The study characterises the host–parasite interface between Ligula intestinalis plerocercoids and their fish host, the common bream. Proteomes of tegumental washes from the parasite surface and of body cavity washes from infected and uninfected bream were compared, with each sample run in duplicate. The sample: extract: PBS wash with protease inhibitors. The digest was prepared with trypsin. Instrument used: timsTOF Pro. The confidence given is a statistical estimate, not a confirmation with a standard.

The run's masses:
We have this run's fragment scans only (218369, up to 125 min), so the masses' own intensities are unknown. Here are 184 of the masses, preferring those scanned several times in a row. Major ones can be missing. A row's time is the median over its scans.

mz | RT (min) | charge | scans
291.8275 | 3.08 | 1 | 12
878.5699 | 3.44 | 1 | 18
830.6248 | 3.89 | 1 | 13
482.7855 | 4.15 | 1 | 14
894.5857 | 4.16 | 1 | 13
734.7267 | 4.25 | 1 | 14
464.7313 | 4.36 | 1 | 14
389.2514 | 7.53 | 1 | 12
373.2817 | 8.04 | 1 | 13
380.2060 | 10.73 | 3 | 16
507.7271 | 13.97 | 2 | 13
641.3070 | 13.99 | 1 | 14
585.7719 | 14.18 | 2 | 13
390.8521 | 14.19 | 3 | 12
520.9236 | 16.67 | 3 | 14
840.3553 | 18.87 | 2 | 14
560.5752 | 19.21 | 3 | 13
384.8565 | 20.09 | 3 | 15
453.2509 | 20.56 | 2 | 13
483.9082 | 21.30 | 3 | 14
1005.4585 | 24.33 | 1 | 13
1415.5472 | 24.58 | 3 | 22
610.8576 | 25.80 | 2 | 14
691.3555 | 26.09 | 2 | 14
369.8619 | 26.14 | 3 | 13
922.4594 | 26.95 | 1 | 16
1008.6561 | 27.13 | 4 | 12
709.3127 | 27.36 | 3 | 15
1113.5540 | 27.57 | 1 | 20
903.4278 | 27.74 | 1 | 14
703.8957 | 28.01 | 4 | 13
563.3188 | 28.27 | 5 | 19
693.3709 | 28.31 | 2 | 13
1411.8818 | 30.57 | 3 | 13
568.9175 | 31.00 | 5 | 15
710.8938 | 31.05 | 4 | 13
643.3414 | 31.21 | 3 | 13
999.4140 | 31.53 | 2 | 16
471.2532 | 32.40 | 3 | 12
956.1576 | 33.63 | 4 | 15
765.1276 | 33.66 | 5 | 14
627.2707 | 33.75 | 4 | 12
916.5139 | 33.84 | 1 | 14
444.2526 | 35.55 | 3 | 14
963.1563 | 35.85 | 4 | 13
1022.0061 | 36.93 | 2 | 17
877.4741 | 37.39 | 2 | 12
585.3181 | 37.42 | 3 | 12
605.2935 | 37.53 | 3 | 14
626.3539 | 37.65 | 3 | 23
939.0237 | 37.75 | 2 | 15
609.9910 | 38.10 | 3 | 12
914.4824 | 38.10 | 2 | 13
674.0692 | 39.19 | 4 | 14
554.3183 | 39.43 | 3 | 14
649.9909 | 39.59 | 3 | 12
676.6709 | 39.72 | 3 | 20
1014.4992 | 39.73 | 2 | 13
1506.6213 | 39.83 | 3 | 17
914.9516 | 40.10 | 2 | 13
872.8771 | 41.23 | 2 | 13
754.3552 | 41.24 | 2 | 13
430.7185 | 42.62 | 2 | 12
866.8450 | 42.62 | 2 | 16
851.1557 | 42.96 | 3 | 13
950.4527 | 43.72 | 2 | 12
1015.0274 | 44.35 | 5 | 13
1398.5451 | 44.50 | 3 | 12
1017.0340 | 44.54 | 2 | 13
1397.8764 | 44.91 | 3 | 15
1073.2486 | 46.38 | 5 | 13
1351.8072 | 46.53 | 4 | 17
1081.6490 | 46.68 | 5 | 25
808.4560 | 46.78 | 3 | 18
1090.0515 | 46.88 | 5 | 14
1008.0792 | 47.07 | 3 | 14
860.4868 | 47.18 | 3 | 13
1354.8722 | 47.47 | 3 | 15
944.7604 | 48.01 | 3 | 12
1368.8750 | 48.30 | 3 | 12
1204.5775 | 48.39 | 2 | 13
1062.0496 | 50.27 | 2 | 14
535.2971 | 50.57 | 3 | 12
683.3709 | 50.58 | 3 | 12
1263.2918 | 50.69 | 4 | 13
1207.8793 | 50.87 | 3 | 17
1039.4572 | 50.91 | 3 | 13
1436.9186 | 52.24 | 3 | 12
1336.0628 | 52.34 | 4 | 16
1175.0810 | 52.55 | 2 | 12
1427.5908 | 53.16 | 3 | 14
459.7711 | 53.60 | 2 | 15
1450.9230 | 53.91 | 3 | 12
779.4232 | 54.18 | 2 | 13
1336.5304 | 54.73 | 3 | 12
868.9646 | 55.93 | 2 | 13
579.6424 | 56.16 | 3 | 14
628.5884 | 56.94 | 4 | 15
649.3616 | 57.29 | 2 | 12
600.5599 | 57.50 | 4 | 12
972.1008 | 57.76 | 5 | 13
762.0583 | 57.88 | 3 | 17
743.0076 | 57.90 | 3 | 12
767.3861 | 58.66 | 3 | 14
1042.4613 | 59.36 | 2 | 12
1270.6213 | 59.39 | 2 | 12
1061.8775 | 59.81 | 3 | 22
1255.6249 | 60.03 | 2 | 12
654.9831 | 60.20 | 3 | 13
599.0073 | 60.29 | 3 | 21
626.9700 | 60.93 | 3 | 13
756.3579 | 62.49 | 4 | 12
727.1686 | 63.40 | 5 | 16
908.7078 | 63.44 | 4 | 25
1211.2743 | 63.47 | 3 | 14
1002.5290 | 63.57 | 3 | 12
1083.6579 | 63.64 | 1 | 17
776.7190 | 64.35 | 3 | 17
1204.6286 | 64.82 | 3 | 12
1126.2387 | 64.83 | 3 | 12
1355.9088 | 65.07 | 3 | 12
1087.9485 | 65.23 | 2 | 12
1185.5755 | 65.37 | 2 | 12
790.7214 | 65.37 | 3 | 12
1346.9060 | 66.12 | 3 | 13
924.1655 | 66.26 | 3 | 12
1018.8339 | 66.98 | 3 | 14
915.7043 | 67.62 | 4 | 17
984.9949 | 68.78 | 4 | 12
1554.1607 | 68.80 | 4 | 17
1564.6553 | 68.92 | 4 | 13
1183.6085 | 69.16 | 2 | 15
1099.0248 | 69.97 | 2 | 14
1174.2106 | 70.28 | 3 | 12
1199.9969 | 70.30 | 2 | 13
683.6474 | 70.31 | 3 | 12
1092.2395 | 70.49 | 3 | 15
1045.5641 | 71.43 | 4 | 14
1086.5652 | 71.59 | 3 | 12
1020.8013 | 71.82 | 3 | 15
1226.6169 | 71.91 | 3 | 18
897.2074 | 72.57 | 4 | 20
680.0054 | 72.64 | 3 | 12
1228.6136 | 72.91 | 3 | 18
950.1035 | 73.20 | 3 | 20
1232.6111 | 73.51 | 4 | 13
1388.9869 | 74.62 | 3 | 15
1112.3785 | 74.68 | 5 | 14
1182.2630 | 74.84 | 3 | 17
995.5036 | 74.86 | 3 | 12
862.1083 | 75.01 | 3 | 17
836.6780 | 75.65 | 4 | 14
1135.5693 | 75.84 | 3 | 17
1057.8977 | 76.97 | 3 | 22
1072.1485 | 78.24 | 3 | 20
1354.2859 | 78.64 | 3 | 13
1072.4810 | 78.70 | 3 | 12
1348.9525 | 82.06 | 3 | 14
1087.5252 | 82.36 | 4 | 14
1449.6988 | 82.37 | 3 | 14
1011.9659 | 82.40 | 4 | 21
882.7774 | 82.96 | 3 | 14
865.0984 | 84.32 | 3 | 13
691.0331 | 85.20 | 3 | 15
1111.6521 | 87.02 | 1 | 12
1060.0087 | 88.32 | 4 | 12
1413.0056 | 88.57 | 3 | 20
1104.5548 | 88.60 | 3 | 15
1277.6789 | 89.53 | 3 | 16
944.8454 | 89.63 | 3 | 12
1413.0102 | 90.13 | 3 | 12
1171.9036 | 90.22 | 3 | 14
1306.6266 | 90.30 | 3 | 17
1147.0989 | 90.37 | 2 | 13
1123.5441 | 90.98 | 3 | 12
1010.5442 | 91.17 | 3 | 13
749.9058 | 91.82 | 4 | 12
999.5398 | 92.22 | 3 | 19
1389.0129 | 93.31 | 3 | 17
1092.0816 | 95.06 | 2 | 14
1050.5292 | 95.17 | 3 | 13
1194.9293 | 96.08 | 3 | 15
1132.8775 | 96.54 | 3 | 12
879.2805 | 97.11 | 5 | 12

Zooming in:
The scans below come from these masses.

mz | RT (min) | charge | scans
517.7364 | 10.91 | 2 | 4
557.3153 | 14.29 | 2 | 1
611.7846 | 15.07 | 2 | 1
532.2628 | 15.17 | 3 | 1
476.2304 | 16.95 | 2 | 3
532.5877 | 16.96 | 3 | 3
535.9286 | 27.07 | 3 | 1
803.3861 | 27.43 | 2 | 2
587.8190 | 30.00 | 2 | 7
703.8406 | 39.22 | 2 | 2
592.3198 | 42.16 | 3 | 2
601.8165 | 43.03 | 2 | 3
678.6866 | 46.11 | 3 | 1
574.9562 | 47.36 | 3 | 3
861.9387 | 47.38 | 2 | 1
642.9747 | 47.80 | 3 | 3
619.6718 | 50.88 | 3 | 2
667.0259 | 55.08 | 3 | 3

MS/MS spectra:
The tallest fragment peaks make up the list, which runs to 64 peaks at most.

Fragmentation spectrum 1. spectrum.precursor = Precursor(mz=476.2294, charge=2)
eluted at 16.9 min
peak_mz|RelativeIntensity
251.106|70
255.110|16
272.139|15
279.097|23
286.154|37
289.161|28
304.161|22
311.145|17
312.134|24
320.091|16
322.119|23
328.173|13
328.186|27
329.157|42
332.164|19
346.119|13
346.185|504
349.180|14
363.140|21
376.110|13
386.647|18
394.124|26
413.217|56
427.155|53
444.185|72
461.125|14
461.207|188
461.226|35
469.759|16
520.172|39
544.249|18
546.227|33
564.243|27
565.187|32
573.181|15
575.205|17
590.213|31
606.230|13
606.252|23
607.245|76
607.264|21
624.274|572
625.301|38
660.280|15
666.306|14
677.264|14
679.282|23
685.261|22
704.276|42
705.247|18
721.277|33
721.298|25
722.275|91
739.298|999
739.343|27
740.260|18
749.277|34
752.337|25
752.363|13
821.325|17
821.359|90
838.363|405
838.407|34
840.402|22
Hits:
1. IVDYDGNR [99%]
Identified fragments:
272.14	y2-NH3
279.10	int(DY)
289.16	y2
328.17	y3-H2O
328.19	b3
329.16	y3-NH3
346.19	y3
394.12	int(DYD)
444.19	y4-NH3
461.21	y4
606.25	y5-H2O
607.25	y5-NH3
624.27	y5
721.30	y6-H2O
722.28	y6-NH3
739.30	y6
838.36	y7

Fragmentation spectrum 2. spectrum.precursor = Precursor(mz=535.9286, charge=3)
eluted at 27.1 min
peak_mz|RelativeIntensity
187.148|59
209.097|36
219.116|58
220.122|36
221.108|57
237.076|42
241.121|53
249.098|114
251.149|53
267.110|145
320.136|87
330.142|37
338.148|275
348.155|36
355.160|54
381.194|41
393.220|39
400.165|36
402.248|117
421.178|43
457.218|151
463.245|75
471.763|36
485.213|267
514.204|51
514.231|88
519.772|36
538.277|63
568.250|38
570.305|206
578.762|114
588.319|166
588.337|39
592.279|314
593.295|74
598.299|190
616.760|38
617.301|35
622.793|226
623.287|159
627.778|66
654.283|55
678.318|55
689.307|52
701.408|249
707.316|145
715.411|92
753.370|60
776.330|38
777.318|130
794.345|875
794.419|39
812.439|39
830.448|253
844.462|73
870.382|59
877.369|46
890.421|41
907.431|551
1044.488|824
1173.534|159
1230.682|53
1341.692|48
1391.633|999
Hits:
1. TIFAEHISDEC[Carbamidomethyl]KR [90%]
2. TIFAEHLSDEC[Carbamidomethyl]KR [10%]
The sequence fits with Ile and with Leu.
Identified fragments, taking the likeliest candidate:
249.10	int(EH-H2O)
251.15	int(HI)
267.11	int(EH)
320.14	int(AEH-H2O)
338.15	int(AEH)
348.16	int(FAE)
463.25	y3
485.21	int(FAEH)
514.23	y8-NH3^2
578.76	y9-NH3^2
622.79	y10^2
689.31	y5-H2O
707.32	y5
776.33	y6-H2O
777.32	y6-NH3
794.35	y6
794.42	b7-H2O
812.44	b7
907.43	y7
1044.49	y8
1173.53	y9
1391.63	y11

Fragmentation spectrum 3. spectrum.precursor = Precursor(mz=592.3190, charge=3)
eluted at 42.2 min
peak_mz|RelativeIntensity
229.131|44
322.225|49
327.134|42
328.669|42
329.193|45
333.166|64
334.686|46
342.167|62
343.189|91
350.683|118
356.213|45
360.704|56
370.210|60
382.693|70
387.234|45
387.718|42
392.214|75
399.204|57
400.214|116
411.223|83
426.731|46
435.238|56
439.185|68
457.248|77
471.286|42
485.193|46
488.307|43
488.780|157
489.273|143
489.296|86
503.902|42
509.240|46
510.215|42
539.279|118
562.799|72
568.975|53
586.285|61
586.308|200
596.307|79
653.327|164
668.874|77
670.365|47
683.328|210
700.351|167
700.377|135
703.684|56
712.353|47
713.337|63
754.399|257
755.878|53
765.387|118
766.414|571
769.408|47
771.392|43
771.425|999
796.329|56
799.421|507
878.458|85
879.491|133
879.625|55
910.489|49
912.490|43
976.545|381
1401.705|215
Hits:
1. RKWDNVPILNQYTK [99%]
Identified fragments:
342.17	b5-NH3^2
350.68	b5^2
400.21	b6^2
411.22	y3
471.29	b3
488.78	y8^2
539.28	y4
586.31	b4
653.33	y5
683.33	b5-NH3
700.35	b5
766.41	y6
771.43	a6
799.42	b6
878.46	b7-H2O
879.49	y7
976.55	y8

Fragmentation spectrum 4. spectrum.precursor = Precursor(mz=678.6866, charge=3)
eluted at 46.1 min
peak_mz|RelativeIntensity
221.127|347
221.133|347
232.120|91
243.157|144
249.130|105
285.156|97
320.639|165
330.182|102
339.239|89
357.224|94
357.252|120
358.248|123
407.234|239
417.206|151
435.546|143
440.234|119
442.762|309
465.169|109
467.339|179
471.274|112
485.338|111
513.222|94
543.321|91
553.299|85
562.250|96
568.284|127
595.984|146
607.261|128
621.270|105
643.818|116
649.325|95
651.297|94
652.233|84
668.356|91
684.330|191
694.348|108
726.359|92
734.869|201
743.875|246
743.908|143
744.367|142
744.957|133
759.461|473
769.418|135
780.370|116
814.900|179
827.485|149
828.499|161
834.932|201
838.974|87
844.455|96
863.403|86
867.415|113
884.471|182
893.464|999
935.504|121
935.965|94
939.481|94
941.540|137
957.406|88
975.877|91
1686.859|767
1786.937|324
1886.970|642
Hits:
1. FTVSLHTFCNGDLNKPIK [90%]
Identified fragments:
221.13	a2
330.18	b3-H2O
339.24	y3-H2O
357.25	y3
442.76	y8^2
485.34	y4
595.98	y16^3
734.87	y13-H2O^2
743.88	y13^2
827.49	y7
834.93	y15-H2O^2
884.47	y16-H2O^2
893.46	y16^2
935.97	b17-NH3^2
1686.86	y15
1886.97	y17

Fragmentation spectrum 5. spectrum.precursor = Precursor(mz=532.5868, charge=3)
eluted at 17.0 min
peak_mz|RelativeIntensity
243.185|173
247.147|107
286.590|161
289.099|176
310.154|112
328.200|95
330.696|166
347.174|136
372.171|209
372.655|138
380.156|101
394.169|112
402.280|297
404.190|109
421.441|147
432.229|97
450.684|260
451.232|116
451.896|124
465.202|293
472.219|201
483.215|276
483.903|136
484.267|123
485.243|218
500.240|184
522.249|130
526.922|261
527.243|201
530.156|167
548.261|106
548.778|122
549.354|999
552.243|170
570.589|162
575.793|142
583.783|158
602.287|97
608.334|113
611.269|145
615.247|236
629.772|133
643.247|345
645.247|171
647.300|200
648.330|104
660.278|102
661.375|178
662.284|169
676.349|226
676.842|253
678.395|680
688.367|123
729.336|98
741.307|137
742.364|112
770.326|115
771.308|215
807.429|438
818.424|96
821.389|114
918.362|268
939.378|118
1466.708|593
Hits:
1. EN[Deamidated]GKAC[Carbamidomethyl]QEEFVKR [85%]
2. ENGKAC[Carbamidomethyl]QEEFVKR via the M+1 peak [10%]
Either deamidation, or the instrument picked a heavier isotope.
Identified fragments, taking the likeliest candidate:
289.10	int(C[Carbamidomethyl]Q)
330.70	y5-H2O^2
402.28	y3
450.68	b8-H2O^2
451.23	y11^3
483.22	b5-H2O
526.92	p-NH3^3
548.26	y8^2
549.35	y4
583.78	y9^2
643.25	b6-H2O
661.38	y5-NH3
676.35	y11^2
678.40	y5
771.31	b7-H2O
807.43	y6
918.36	b8
1466.71	y12

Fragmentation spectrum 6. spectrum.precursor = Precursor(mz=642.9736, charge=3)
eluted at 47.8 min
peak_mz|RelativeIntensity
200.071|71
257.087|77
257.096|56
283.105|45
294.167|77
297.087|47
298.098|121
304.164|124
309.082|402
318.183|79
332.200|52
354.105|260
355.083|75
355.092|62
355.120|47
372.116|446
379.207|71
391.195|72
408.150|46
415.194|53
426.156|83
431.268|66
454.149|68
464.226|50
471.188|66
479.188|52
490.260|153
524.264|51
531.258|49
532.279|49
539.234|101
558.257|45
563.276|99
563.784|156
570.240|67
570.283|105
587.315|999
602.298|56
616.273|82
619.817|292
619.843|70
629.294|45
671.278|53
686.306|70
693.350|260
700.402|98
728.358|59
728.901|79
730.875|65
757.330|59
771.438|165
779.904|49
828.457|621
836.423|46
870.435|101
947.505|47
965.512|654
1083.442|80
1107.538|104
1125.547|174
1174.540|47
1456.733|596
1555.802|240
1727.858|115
Hits: no confident match

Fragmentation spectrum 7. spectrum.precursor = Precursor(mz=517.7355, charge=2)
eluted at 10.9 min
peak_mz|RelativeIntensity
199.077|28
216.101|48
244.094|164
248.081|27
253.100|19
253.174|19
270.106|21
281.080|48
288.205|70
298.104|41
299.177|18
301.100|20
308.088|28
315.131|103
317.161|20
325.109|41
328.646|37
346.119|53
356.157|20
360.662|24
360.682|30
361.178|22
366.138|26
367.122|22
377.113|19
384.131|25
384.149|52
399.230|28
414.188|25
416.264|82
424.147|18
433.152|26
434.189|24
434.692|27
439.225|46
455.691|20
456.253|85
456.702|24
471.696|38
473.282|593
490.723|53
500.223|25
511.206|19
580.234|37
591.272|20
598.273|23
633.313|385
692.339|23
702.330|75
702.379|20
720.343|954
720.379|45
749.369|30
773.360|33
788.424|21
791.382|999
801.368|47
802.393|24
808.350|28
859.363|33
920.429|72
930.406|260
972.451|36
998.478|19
Hits: no peptide assigned

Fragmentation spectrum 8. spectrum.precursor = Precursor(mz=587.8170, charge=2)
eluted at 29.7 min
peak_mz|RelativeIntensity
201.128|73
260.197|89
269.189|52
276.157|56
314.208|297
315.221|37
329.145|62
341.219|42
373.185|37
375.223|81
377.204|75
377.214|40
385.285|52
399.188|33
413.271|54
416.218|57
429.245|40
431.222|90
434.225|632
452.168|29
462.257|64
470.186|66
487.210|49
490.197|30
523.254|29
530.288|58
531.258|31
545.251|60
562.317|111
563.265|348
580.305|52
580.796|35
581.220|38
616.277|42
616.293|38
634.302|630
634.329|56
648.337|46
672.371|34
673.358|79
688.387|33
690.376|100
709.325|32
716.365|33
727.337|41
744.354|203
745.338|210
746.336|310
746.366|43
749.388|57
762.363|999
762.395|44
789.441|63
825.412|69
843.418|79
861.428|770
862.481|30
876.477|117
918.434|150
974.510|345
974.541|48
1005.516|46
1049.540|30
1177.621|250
Hits:
1. SLLVQAEGTEK [99%]
Identified fragments:
276.16	y2
314.21	b3
329.15	int(QAE)
341.22	int(LVQ)
377.20	y3
413.27	b4
416.22	y4-H2O
431.22	y8^2
434.23	y4
545.25	y5-H2O
563.27	y5
616.29	y6-H2O
634.30	y6
744.35	y7-H2O
745.34	y7-NH3
762.36	y7
843.42	y8-H2O
861.43	y8
974.51	y9

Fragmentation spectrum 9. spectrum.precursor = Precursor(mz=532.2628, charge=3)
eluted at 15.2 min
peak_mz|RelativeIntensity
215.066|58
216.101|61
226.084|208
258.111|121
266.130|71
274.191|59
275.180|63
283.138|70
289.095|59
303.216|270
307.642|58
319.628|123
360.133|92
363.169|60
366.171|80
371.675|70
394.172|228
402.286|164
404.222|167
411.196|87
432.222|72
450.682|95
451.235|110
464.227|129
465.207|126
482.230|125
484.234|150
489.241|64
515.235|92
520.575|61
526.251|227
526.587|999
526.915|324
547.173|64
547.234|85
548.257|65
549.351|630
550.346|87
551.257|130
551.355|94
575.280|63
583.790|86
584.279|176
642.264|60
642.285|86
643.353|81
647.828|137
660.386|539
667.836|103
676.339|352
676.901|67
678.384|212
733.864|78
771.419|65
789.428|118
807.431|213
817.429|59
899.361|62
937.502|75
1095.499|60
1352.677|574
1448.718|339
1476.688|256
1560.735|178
Against scan 5, the neutral mass is about 0.97 Da lighter. Shared peaks include that scan's y3, y4, y5, y6, y8^2, y9^2, y11^2 and y11^3.
Hits:
1. ENGKAC[Carbamidomethyl]QEEFVKR [99%]
Identified fragments:
216.10	a2
226.08	b2-H2O
258.11	int(QE)
275.18	y4^2
289.10	int(C[Carbamidomethyl]Q)
303.22	y2
360.13	int(AC[Carbamidomethyl]Q)
402.29	y3
404.22	y6^2
411.20	b4-H2O
432.22	y10^3
450.68	b8-NH3^2
451.24	y11^3
482.23	b5-H2O
526.25	p-H2O^3
526.59	p-NH3^3
548.26	y8^2
549.35	y4
575.28	y9-NH3^2
583.79	y9^2
642.26	b6-H2O
647.83	y10^2
660.39	y5-H2O
667.84	y11-NH3^2
676.34	y11^2
678.38	y5
789.43	y6-H2O
807.43	y6
899.36	b8-H2O
1448.72	y12-NH3

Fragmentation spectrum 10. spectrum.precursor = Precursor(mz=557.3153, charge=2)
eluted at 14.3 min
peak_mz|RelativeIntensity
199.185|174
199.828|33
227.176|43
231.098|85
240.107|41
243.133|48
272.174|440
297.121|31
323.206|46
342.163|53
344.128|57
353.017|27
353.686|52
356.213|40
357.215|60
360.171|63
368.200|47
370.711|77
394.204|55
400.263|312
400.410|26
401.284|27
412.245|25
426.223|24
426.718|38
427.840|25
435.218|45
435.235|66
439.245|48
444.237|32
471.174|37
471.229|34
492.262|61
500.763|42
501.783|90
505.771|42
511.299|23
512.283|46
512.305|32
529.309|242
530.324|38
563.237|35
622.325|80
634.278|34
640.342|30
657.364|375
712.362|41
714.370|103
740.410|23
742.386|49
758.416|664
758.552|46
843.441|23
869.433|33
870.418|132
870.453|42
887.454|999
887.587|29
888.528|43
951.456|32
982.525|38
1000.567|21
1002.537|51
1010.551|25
Hits:
1. LIETQEKPR [99%]
Identified fragments:
227.18	b2
231.10	int(ET)
243.13	int(IE)
272.17	y2
356.21	b3
370.71	y6-H2O^2
400.26	y3
435.24	y7-H2O^2
444.24	y7^2
492.26	y8-NH3^2
511.30	y4-H2O
512.28	y4-NH3
529.31	y4
640.34	y5-NH3
657.36	y5
714.37	b6
740.41	y6-H2O
758.42	y6
869.43	y7-H2O
870.42	y7-NH3
887.45	y7
982.53	y8-H2O

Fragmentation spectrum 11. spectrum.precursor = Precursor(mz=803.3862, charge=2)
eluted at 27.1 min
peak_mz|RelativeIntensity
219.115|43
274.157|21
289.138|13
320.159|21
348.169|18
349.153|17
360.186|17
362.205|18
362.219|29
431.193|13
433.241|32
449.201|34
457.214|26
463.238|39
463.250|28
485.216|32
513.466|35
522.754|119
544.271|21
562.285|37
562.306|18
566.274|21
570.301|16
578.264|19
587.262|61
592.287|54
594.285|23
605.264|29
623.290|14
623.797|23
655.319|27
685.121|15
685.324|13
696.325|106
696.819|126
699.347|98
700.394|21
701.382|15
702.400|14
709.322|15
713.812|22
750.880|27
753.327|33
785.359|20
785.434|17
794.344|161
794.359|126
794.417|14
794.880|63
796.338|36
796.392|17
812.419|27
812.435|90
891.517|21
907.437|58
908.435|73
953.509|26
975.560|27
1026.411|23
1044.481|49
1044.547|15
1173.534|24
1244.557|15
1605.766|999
Same neutral mass as scan 2, at another charge and at about the same time. Shared peaks include scan 2's b7, y3, y6, y7, y8 and y9.
Hits:
1. TIFAEHISDEC[Carbamidomethyl]KR [90%]
2. TIFAEHLSDEC[Carbamidomethyl]KR [10%]
The sequence fits with Ile and with Leu.
Identified fragments, taking the likeliest candidate:
362.21	b3
433.24	b4
463.25	y3
485.22	int(FAEH)
522.75	y8^2
544.27	b5-H2O
562.29	b5
578.26	y9-H2O^2
587.26	y9^2
592.29	y4
696.33	y11^2
699.35	b6
794.34	y6
794.42	b7-H2O
794.88	p-NH3^2
812.44	b7
907.44	y7
1044.48	y8
1173.53	y9
1244.56	y10
1605.77	p

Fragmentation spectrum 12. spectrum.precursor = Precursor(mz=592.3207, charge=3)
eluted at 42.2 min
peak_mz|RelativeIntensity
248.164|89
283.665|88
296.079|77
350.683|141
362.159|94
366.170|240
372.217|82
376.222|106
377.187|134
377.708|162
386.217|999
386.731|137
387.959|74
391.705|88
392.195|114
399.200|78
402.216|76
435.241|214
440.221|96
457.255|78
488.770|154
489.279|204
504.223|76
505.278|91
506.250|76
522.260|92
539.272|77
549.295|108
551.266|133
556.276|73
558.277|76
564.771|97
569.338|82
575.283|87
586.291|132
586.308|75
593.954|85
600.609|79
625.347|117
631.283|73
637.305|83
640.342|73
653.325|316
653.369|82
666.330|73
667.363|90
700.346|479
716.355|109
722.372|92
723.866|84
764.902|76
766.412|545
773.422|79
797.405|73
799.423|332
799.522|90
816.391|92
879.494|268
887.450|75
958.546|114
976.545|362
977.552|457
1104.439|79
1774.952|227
The same precursor as scan 3 and at about the same time. Recurring here: scan 3's b5^2, b6, y4, y5, y6, y7, y8 and y8^2.
Hits:
1. RKWDNVPILNQYTK [99%]
Identified fragments:
248.16	y2
350.68	b5^2
391.71	b6-NH3^2
440.22	b7-NH3^2
488.77	y8^2
505.28	b8^2
522.26	y4-NH3
539.27	y4
586.31	b4
653.33	y5
700.35	b5
766.41	y6
799.42	b6
879.49	y7
958.55	y8-H2O
976.55	y8
1774.95	p

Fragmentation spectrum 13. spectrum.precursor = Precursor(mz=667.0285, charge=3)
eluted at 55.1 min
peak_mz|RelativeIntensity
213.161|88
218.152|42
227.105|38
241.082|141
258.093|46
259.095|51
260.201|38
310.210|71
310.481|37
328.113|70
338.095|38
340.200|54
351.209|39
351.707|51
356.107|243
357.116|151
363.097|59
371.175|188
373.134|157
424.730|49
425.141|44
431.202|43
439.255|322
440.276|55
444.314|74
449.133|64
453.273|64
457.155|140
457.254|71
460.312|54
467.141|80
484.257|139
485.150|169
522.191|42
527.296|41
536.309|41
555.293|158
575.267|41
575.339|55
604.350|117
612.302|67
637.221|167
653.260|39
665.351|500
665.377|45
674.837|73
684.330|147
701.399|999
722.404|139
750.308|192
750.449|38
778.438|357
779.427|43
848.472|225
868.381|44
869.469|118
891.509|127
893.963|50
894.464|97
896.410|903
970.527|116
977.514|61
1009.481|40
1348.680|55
Hits:
1. LVPIVEPEILPDGDHDLK [40%]
2. IVPIVEPEILPDGDHDLK [40%]
The sequence fits with Ile and with Leu.
Identified fragments, taking the likeliest candidate:
213.16	b2
260.20	y2
310.21	b3
674.84	y12^2
684.33	y6
893.96	y16^2
894.46	y16^2 iso1
896.41	y8
1009.48	y9
1348.68	y12

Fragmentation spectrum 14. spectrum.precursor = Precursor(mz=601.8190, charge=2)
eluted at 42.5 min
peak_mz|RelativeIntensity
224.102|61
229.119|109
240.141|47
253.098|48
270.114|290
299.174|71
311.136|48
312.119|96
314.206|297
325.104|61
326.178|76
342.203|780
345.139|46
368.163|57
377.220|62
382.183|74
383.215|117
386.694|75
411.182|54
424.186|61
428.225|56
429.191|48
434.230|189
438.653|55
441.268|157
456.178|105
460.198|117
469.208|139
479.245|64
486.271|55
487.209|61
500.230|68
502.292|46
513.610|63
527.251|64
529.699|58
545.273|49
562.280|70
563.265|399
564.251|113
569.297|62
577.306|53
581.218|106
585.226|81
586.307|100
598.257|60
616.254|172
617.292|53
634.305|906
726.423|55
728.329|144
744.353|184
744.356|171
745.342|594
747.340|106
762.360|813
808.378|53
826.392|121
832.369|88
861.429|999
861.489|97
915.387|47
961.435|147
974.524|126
Against scan 8, the neutral mass is about 28.00 Da heavier. Shared peaks include scan 8's y4, y5, y6, y7, y8 and y9. Shifted by that mass: scan 8's b3 to 342.20, b4 to 441.27.
Hits:
1. [Formyl]-SLLVQAEGTEK [80%]
2. S[Formyl]LLVQAEGTEK [5%]
The peaks do not settle the modification site.
Identified fragments, taking the likeliest candidate:
229.12	b2
299.17	int(VQA)
314.21	a3
342.20	b3
434.23	y4
441.27	b4
479.25	y9-NH3^2
563.27	y5
634.31	y6
744.35	y7-H2O
745.34	y7-NH3
762.36	y7
861.43	y8
974.52	y9

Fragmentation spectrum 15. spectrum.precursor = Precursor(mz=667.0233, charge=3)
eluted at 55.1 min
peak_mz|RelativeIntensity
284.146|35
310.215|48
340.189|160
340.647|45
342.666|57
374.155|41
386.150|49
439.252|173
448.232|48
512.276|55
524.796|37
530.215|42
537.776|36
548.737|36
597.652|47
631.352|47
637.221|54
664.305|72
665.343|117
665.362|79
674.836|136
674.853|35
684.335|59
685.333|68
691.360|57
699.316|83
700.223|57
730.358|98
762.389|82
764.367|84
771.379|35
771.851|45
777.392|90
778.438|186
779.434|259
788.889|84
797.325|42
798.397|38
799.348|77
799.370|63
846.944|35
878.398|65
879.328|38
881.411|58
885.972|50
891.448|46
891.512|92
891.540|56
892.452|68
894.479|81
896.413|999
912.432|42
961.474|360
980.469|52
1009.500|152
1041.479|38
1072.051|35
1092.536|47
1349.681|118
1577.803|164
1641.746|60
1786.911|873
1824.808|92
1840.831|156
Hits:
1. LVPIVEPEILPDGDHDLK [50%]
2. IVPIVEPEILPDGDHDLK [50%]
The sequence fits with Ile and with Leu.
Identified fragments, taking the likeliest candidate:
310.22	b3
342.67	y6^2
439.25	int(PIVE)
512.28	y4
637.22	int(PDGDHD)
665.34	int(PIVEPE)
674.84	y12^2
684.34	y6
730.36	y13-H2O^2
788.89	y14^2
799.35	y7
878.40	y8-H2O
896.41	y8
1009.50	y9
1786.91	y16

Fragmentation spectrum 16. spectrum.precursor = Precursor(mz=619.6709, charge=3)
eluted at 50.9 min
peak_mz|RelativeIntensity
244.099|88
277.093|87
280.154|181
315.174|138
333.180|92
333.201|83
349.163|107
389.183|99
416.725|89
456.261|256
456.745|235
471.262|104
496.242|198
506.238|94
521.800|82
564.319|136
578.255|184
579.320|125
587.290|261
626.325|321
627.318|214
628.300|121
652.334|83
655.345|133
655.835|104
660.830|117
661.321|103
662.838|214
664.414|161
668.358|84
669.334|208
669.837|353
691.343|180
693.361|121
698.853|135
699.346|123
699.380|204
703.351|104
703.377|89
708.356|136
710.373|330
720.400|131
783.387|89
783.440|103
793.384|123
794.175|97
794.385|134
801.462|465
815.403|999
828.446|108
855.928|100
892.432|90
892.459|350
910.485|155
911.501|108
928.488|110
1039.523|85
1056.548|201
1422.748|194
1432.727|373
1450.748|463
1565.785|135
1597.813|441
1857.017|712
Hits:
1. [Formyl]-LKGEMLDLQHGSLFLK [70%]
Identified fragments:
456.26	y8-H2O^2
579.32	y10^2
587.29	b5
664.41	y6
669.33	b12^2
801.46	y7
815.40	b7
910.49	b8-H2O
928.49	b8
1039.52	b9-NH3
1056.55	b9
1422.75	a13
1432.73	b13-H2O
1450.75	b13
1597.81	b14
1857.02	p

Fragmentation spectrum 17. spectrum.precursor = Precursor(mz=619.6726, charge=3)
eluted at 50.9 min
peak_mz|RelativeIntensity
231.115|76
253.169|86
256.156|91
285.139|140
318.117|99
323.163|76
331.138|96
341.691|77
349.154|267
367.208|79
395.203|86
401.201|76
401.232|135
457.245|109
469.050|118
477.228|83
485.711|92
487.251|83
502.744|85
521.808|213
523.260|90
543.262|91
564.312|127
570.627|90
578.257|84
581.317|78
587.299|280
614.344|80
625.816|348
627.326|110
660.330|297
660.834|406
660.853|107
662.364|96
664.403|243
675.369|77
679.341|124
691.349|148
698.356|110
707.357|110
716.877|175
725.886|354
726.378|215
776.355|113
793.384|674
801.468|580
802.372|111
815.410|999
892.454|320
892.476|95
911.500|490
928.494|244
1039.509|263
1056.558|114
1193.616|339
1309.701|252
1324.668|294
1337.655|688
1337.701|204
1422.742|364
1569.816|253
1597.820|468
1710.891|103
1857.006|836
Hits:
1. [Formyl]-LKGEMLDLQHGSLFLK [75%]
Identified fragments:
285.14	b5-H2O^2
341.69	b6-H2O^2
401.23	y7^2
521.81	y9^2
587.30	b5
625.82	b11^2
660.33	b12-H2O^2
660.83	b12-H2O^2 iso1
664.40	y6
716.88	b13-H2O^2
725.89	b13^2
801.47	y7
815.41	b7
911.50	y8-H2O
928.49	b8
1039.51	b9-NH3
1056.56	b9
1193.62	b10
1337.66	b12
1569.82	y14-H2O
1597.82	b14
1710.89	b15
1857.01	p

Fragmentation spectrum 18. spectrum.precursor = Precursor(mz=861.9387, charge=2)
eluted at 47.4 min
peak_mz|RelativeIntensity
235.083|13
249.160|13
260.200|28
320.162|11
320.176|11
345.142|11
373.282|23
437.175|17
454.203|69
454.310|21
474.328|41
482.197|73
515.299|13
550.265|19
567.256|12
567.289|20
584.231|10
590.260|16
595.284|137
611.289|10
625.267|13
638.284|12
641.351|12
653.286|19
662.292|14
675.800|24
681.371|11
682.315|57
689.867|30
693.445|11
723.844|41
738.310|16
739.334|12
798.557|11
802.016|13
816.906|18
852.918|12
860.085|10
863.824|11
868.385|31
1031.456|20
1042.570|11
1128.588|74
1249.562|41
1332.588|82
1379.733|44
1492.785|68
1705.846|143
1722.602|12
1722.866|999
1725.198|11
Hits:
1. TENHISGEYFATIIK [99%]
Identified fragments:
260.20	y2
320.16	int(FAT)
345.14	b3
373.28	y3
454.20	a4
474.33	y4
482.20	b4
567.29	a5
595.28	b5
625.27	b11^2
675.80	b12^2
681.37	y12-NH3^2
682.32	b6
689.87	y12^2
723.84	b13-NH3^2
739.33	b7
852.92	p-H2O^2
868.39	b8
1031.46	b9
1128.59	y10
1249.56	b11
1332.59	b12-H2O
1492.79	y13
1722.87	p

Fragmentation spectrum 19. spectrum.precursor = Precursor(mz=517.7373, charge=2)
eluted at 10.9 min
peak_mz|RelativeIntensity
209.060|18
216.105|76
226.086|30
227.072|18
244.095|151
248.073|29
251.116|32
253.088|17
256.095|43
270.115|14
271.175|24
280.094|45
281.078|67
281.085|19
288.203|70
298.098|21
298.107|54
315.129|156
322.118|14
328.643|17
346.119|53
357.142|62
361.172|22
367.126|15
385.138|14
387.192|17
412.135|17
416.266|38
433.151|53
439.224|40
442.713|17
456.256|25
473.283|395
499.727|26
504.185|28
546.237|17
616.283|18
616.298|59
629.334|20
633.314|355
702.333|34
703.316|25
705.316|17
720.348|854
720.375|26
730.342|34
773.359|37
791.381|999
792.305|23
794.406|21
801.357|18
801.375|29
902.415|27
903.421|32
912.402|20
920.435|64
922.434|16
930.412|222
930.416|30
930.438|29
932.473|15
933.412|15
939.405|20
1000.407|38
Hits: no peptide assigned

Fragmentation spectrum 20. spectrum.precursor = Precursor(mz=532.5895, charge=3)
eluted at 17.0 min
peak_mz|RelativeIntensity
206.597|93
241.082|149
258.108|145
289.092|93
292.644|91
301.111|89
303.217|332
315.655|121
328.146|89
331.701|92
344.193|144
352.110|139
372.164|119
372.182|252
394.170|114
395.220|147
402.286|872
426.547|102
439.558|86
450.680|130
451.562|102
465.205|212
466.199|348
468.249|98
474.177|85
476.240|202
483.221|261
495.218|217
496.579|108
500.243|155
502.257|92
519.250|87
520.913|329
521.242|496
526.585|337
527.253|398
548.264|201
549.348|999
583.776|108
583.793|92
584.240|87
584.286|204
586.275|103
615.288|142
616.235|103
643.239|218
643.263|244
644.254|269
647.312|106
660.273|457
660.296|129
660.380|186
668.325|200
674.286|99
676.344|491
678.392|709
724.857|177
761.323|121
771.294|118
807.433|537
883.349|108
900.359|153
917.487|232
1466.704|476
Hits:
1. ENGKAC[Carbamidomethyl]QEEFVKR via the M+1 peak [55%]
2. EN[Deamidated]GKAC[Carbamidomethyl]QEEFVKR [45%]
Either deamidation, or the instrument picked a heavier isotope.
Identified fragments, taking the likeliest candidate:
206.60	b4-NH3^2
258.11	int(QE)
301.11	b3
303.22	y2
395.22	y6-H2O^2
402.29	y3
450.68	b8-NH3^2
468.25	y7^2
483.22	b5-NH3
500.24	b5
526.59	p-NH3^3
548.26	y8^2
549.35	y4
583.79	y9^2
643.24	b6-NH3
660.27	b6
660.38	y5-H2O
676.34	y11^2
678.39	y5
724.86	y12-NH3^2
771.29	b7-NH3
807.43	y6
900.36	b8-NH3
917.49	y7-H2O

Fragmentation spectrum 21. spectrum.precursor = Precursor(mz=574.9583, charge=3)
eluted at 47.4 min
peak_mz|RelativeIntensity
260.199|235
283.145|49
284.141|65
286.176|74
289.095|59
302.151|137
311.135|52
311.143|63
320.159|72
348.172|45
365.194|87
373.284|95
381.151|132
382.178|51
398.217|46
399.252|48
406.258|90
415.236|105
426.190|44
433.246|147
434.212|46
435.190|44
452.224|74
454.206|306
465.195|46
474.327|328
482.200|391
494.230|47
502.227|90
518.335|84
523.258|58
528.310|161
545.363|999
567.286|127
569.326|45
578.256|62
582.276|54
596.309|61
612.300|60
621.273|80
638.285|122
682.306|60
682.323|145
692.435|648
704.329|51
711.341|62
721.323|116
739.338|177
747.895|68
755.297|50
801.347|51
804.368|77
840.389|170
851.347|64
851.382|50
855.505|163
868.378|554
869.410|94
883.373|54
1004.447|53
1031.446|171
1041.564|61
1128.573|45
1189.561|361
The same neutral mass as scan 18, in a different charge state and at about the same time. Recurring here: that scan's b6, b7, b8, b9, y2, y3, y4 and y10.
Hits:
1. TENHISGEYFATIIK [99%]
Identified fragments:
260.20	y2
286.18	int(ATI)
302.15	int(FAT-H2O)
320.16	int(FAT)
365.19	int(NHI)
373.28	y3
381.15	int(ENH)
382.18	int(YFA)
433.25	int(FATI)
452.22	int(NHIS)
454.21	a4
474.33	y4
482.20	b4
545.36	y5
578.26	b5-NH3
682.32	b6
692.44	y6
711.34	a7
721.32	b7-H2O
739.34	b7
840.39	a8
851.35	b8-NH3
855.51	y7
868.38	b8
1031.45	b9
1041.56	y9
1128.57	y10

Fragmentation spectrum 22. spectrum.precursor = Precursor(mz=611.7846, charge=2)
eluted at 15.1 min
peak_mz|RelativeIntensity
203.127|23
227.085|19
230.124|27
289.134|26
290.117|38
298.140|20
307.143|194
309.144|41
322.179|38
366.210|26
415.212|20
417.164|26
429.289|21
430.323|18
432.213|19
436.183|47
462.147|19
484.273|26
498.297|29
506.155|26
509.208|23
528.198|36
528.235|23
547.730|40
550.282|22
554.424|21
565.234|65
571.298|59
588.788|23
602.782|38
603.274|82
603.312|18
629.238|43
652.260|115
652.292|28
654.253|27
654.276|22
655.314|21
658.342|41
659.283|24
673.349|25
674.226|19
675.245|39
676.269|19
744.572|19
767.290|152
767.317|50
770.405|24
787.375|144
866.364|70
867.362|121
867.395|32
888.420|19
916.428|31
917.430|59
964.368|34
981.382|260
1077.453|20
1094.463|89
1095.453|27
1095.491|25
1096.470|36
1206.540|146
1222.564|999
Hits:
1. KLDVDSEEC[Carbamidomethyl]K [99%]
Identified fragments:
289.13	y2-H2O
290.12	y2-NH3
307.14	y2
417.16	int(DVDS)
436.18	y3
506.16	int(SEEC[Carbamidomethyl])
547.73	y9^2
565.23	y4
571.30	b5
602.78	p-H2O^2
603.27	p-NH3^2
652.26	y5
658.34	b6
767.29	y6
787.38	b7
866.36	y7
916.43	b8
964.37	y8-NH3
981.38	y8
1077.45	y9-NH3
1094.46	y9
1222.56	p

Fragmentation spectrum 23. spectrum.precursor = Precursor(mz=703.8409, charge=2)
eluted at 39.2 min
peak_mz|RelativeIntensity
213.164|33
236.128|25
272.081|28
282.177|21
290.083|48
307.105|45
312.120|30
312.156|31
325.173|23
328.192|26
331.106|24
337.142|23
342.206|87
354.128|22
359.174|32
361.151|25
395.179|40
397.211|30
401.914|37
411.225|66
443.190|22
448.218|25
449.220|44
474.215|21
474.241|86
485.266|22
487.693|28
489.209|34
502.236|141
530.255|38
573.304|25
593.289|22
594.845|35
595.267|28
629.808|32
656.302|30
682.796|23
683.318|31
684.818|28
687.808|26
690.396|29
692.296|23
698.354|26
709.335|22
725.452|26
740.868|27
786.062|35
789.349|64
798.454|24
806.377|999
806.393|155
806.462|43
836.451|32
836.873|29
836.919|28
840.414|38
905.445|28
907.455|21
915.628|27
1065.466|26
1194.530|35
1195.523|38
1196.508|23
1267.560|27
Hits:
1. LVEC[Carbamidomethyl]VPNFSEGR [99%]
Identified fragments:
213.16	b2
290.08	int(EC[Carbamidomethyl])
342.21	b3
359.17	int(PNF)
395.18	y7-NH3^2
448.22	y4
474.24	a4
502.24	b4
692.30	y6-NH3
698.35	b6
709.34	y6
789.35	y7-NH3
806.38	y7
905.45	y8
1065.47	y9
1194.53	y10
1195.52	y10 iso1

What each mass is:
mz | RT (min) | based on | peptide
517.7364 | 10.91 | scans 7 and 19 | unlabelled
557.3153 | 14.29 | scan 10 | LIETQEKPR
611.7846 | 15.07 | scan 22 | KLDVDSEEC[Carbamidomethyl]K
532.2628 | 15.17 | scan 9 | ENGKAC[Carbamidomethyl]QEEFVKR
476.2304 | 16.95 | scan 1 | IVDYDGNR
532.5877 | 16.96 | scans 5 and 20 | EN[Deamidated]GKAC[Carbamidomethyl]QEEFVKR
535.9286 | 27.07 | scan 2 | TIFAEHISDEC[Carbamidomethyl]KR
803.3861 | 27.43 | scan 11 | TIFAEHISDEC[Carbamidomethyl]KR
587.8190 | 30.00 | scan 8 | SLLVQAEGTEK
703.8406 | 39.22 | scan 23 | LVEC[Carbamidomethyl]VPNFSEGR
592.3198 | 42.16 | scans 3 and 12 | RKWDNVPILNQYTK
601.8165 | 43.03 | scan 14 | [Formyl]-SLLVQAEGTEK (site uncertain)
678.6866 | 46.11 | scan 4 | FTVSLHTFCNGDLNKPIK
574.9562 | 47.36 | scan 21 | TENHISGEYFATIIK
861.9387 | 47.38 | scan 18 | TENHISGEYFATIIK
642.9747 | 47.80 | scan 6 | unlabelled
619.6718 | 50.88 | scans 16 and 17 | [Formyl]-LKGEMLDLQHGSLFLK (uncertain)
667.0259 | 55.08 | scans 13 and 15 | LVPIVEPEILPDGDHDLK (I or L uncertain)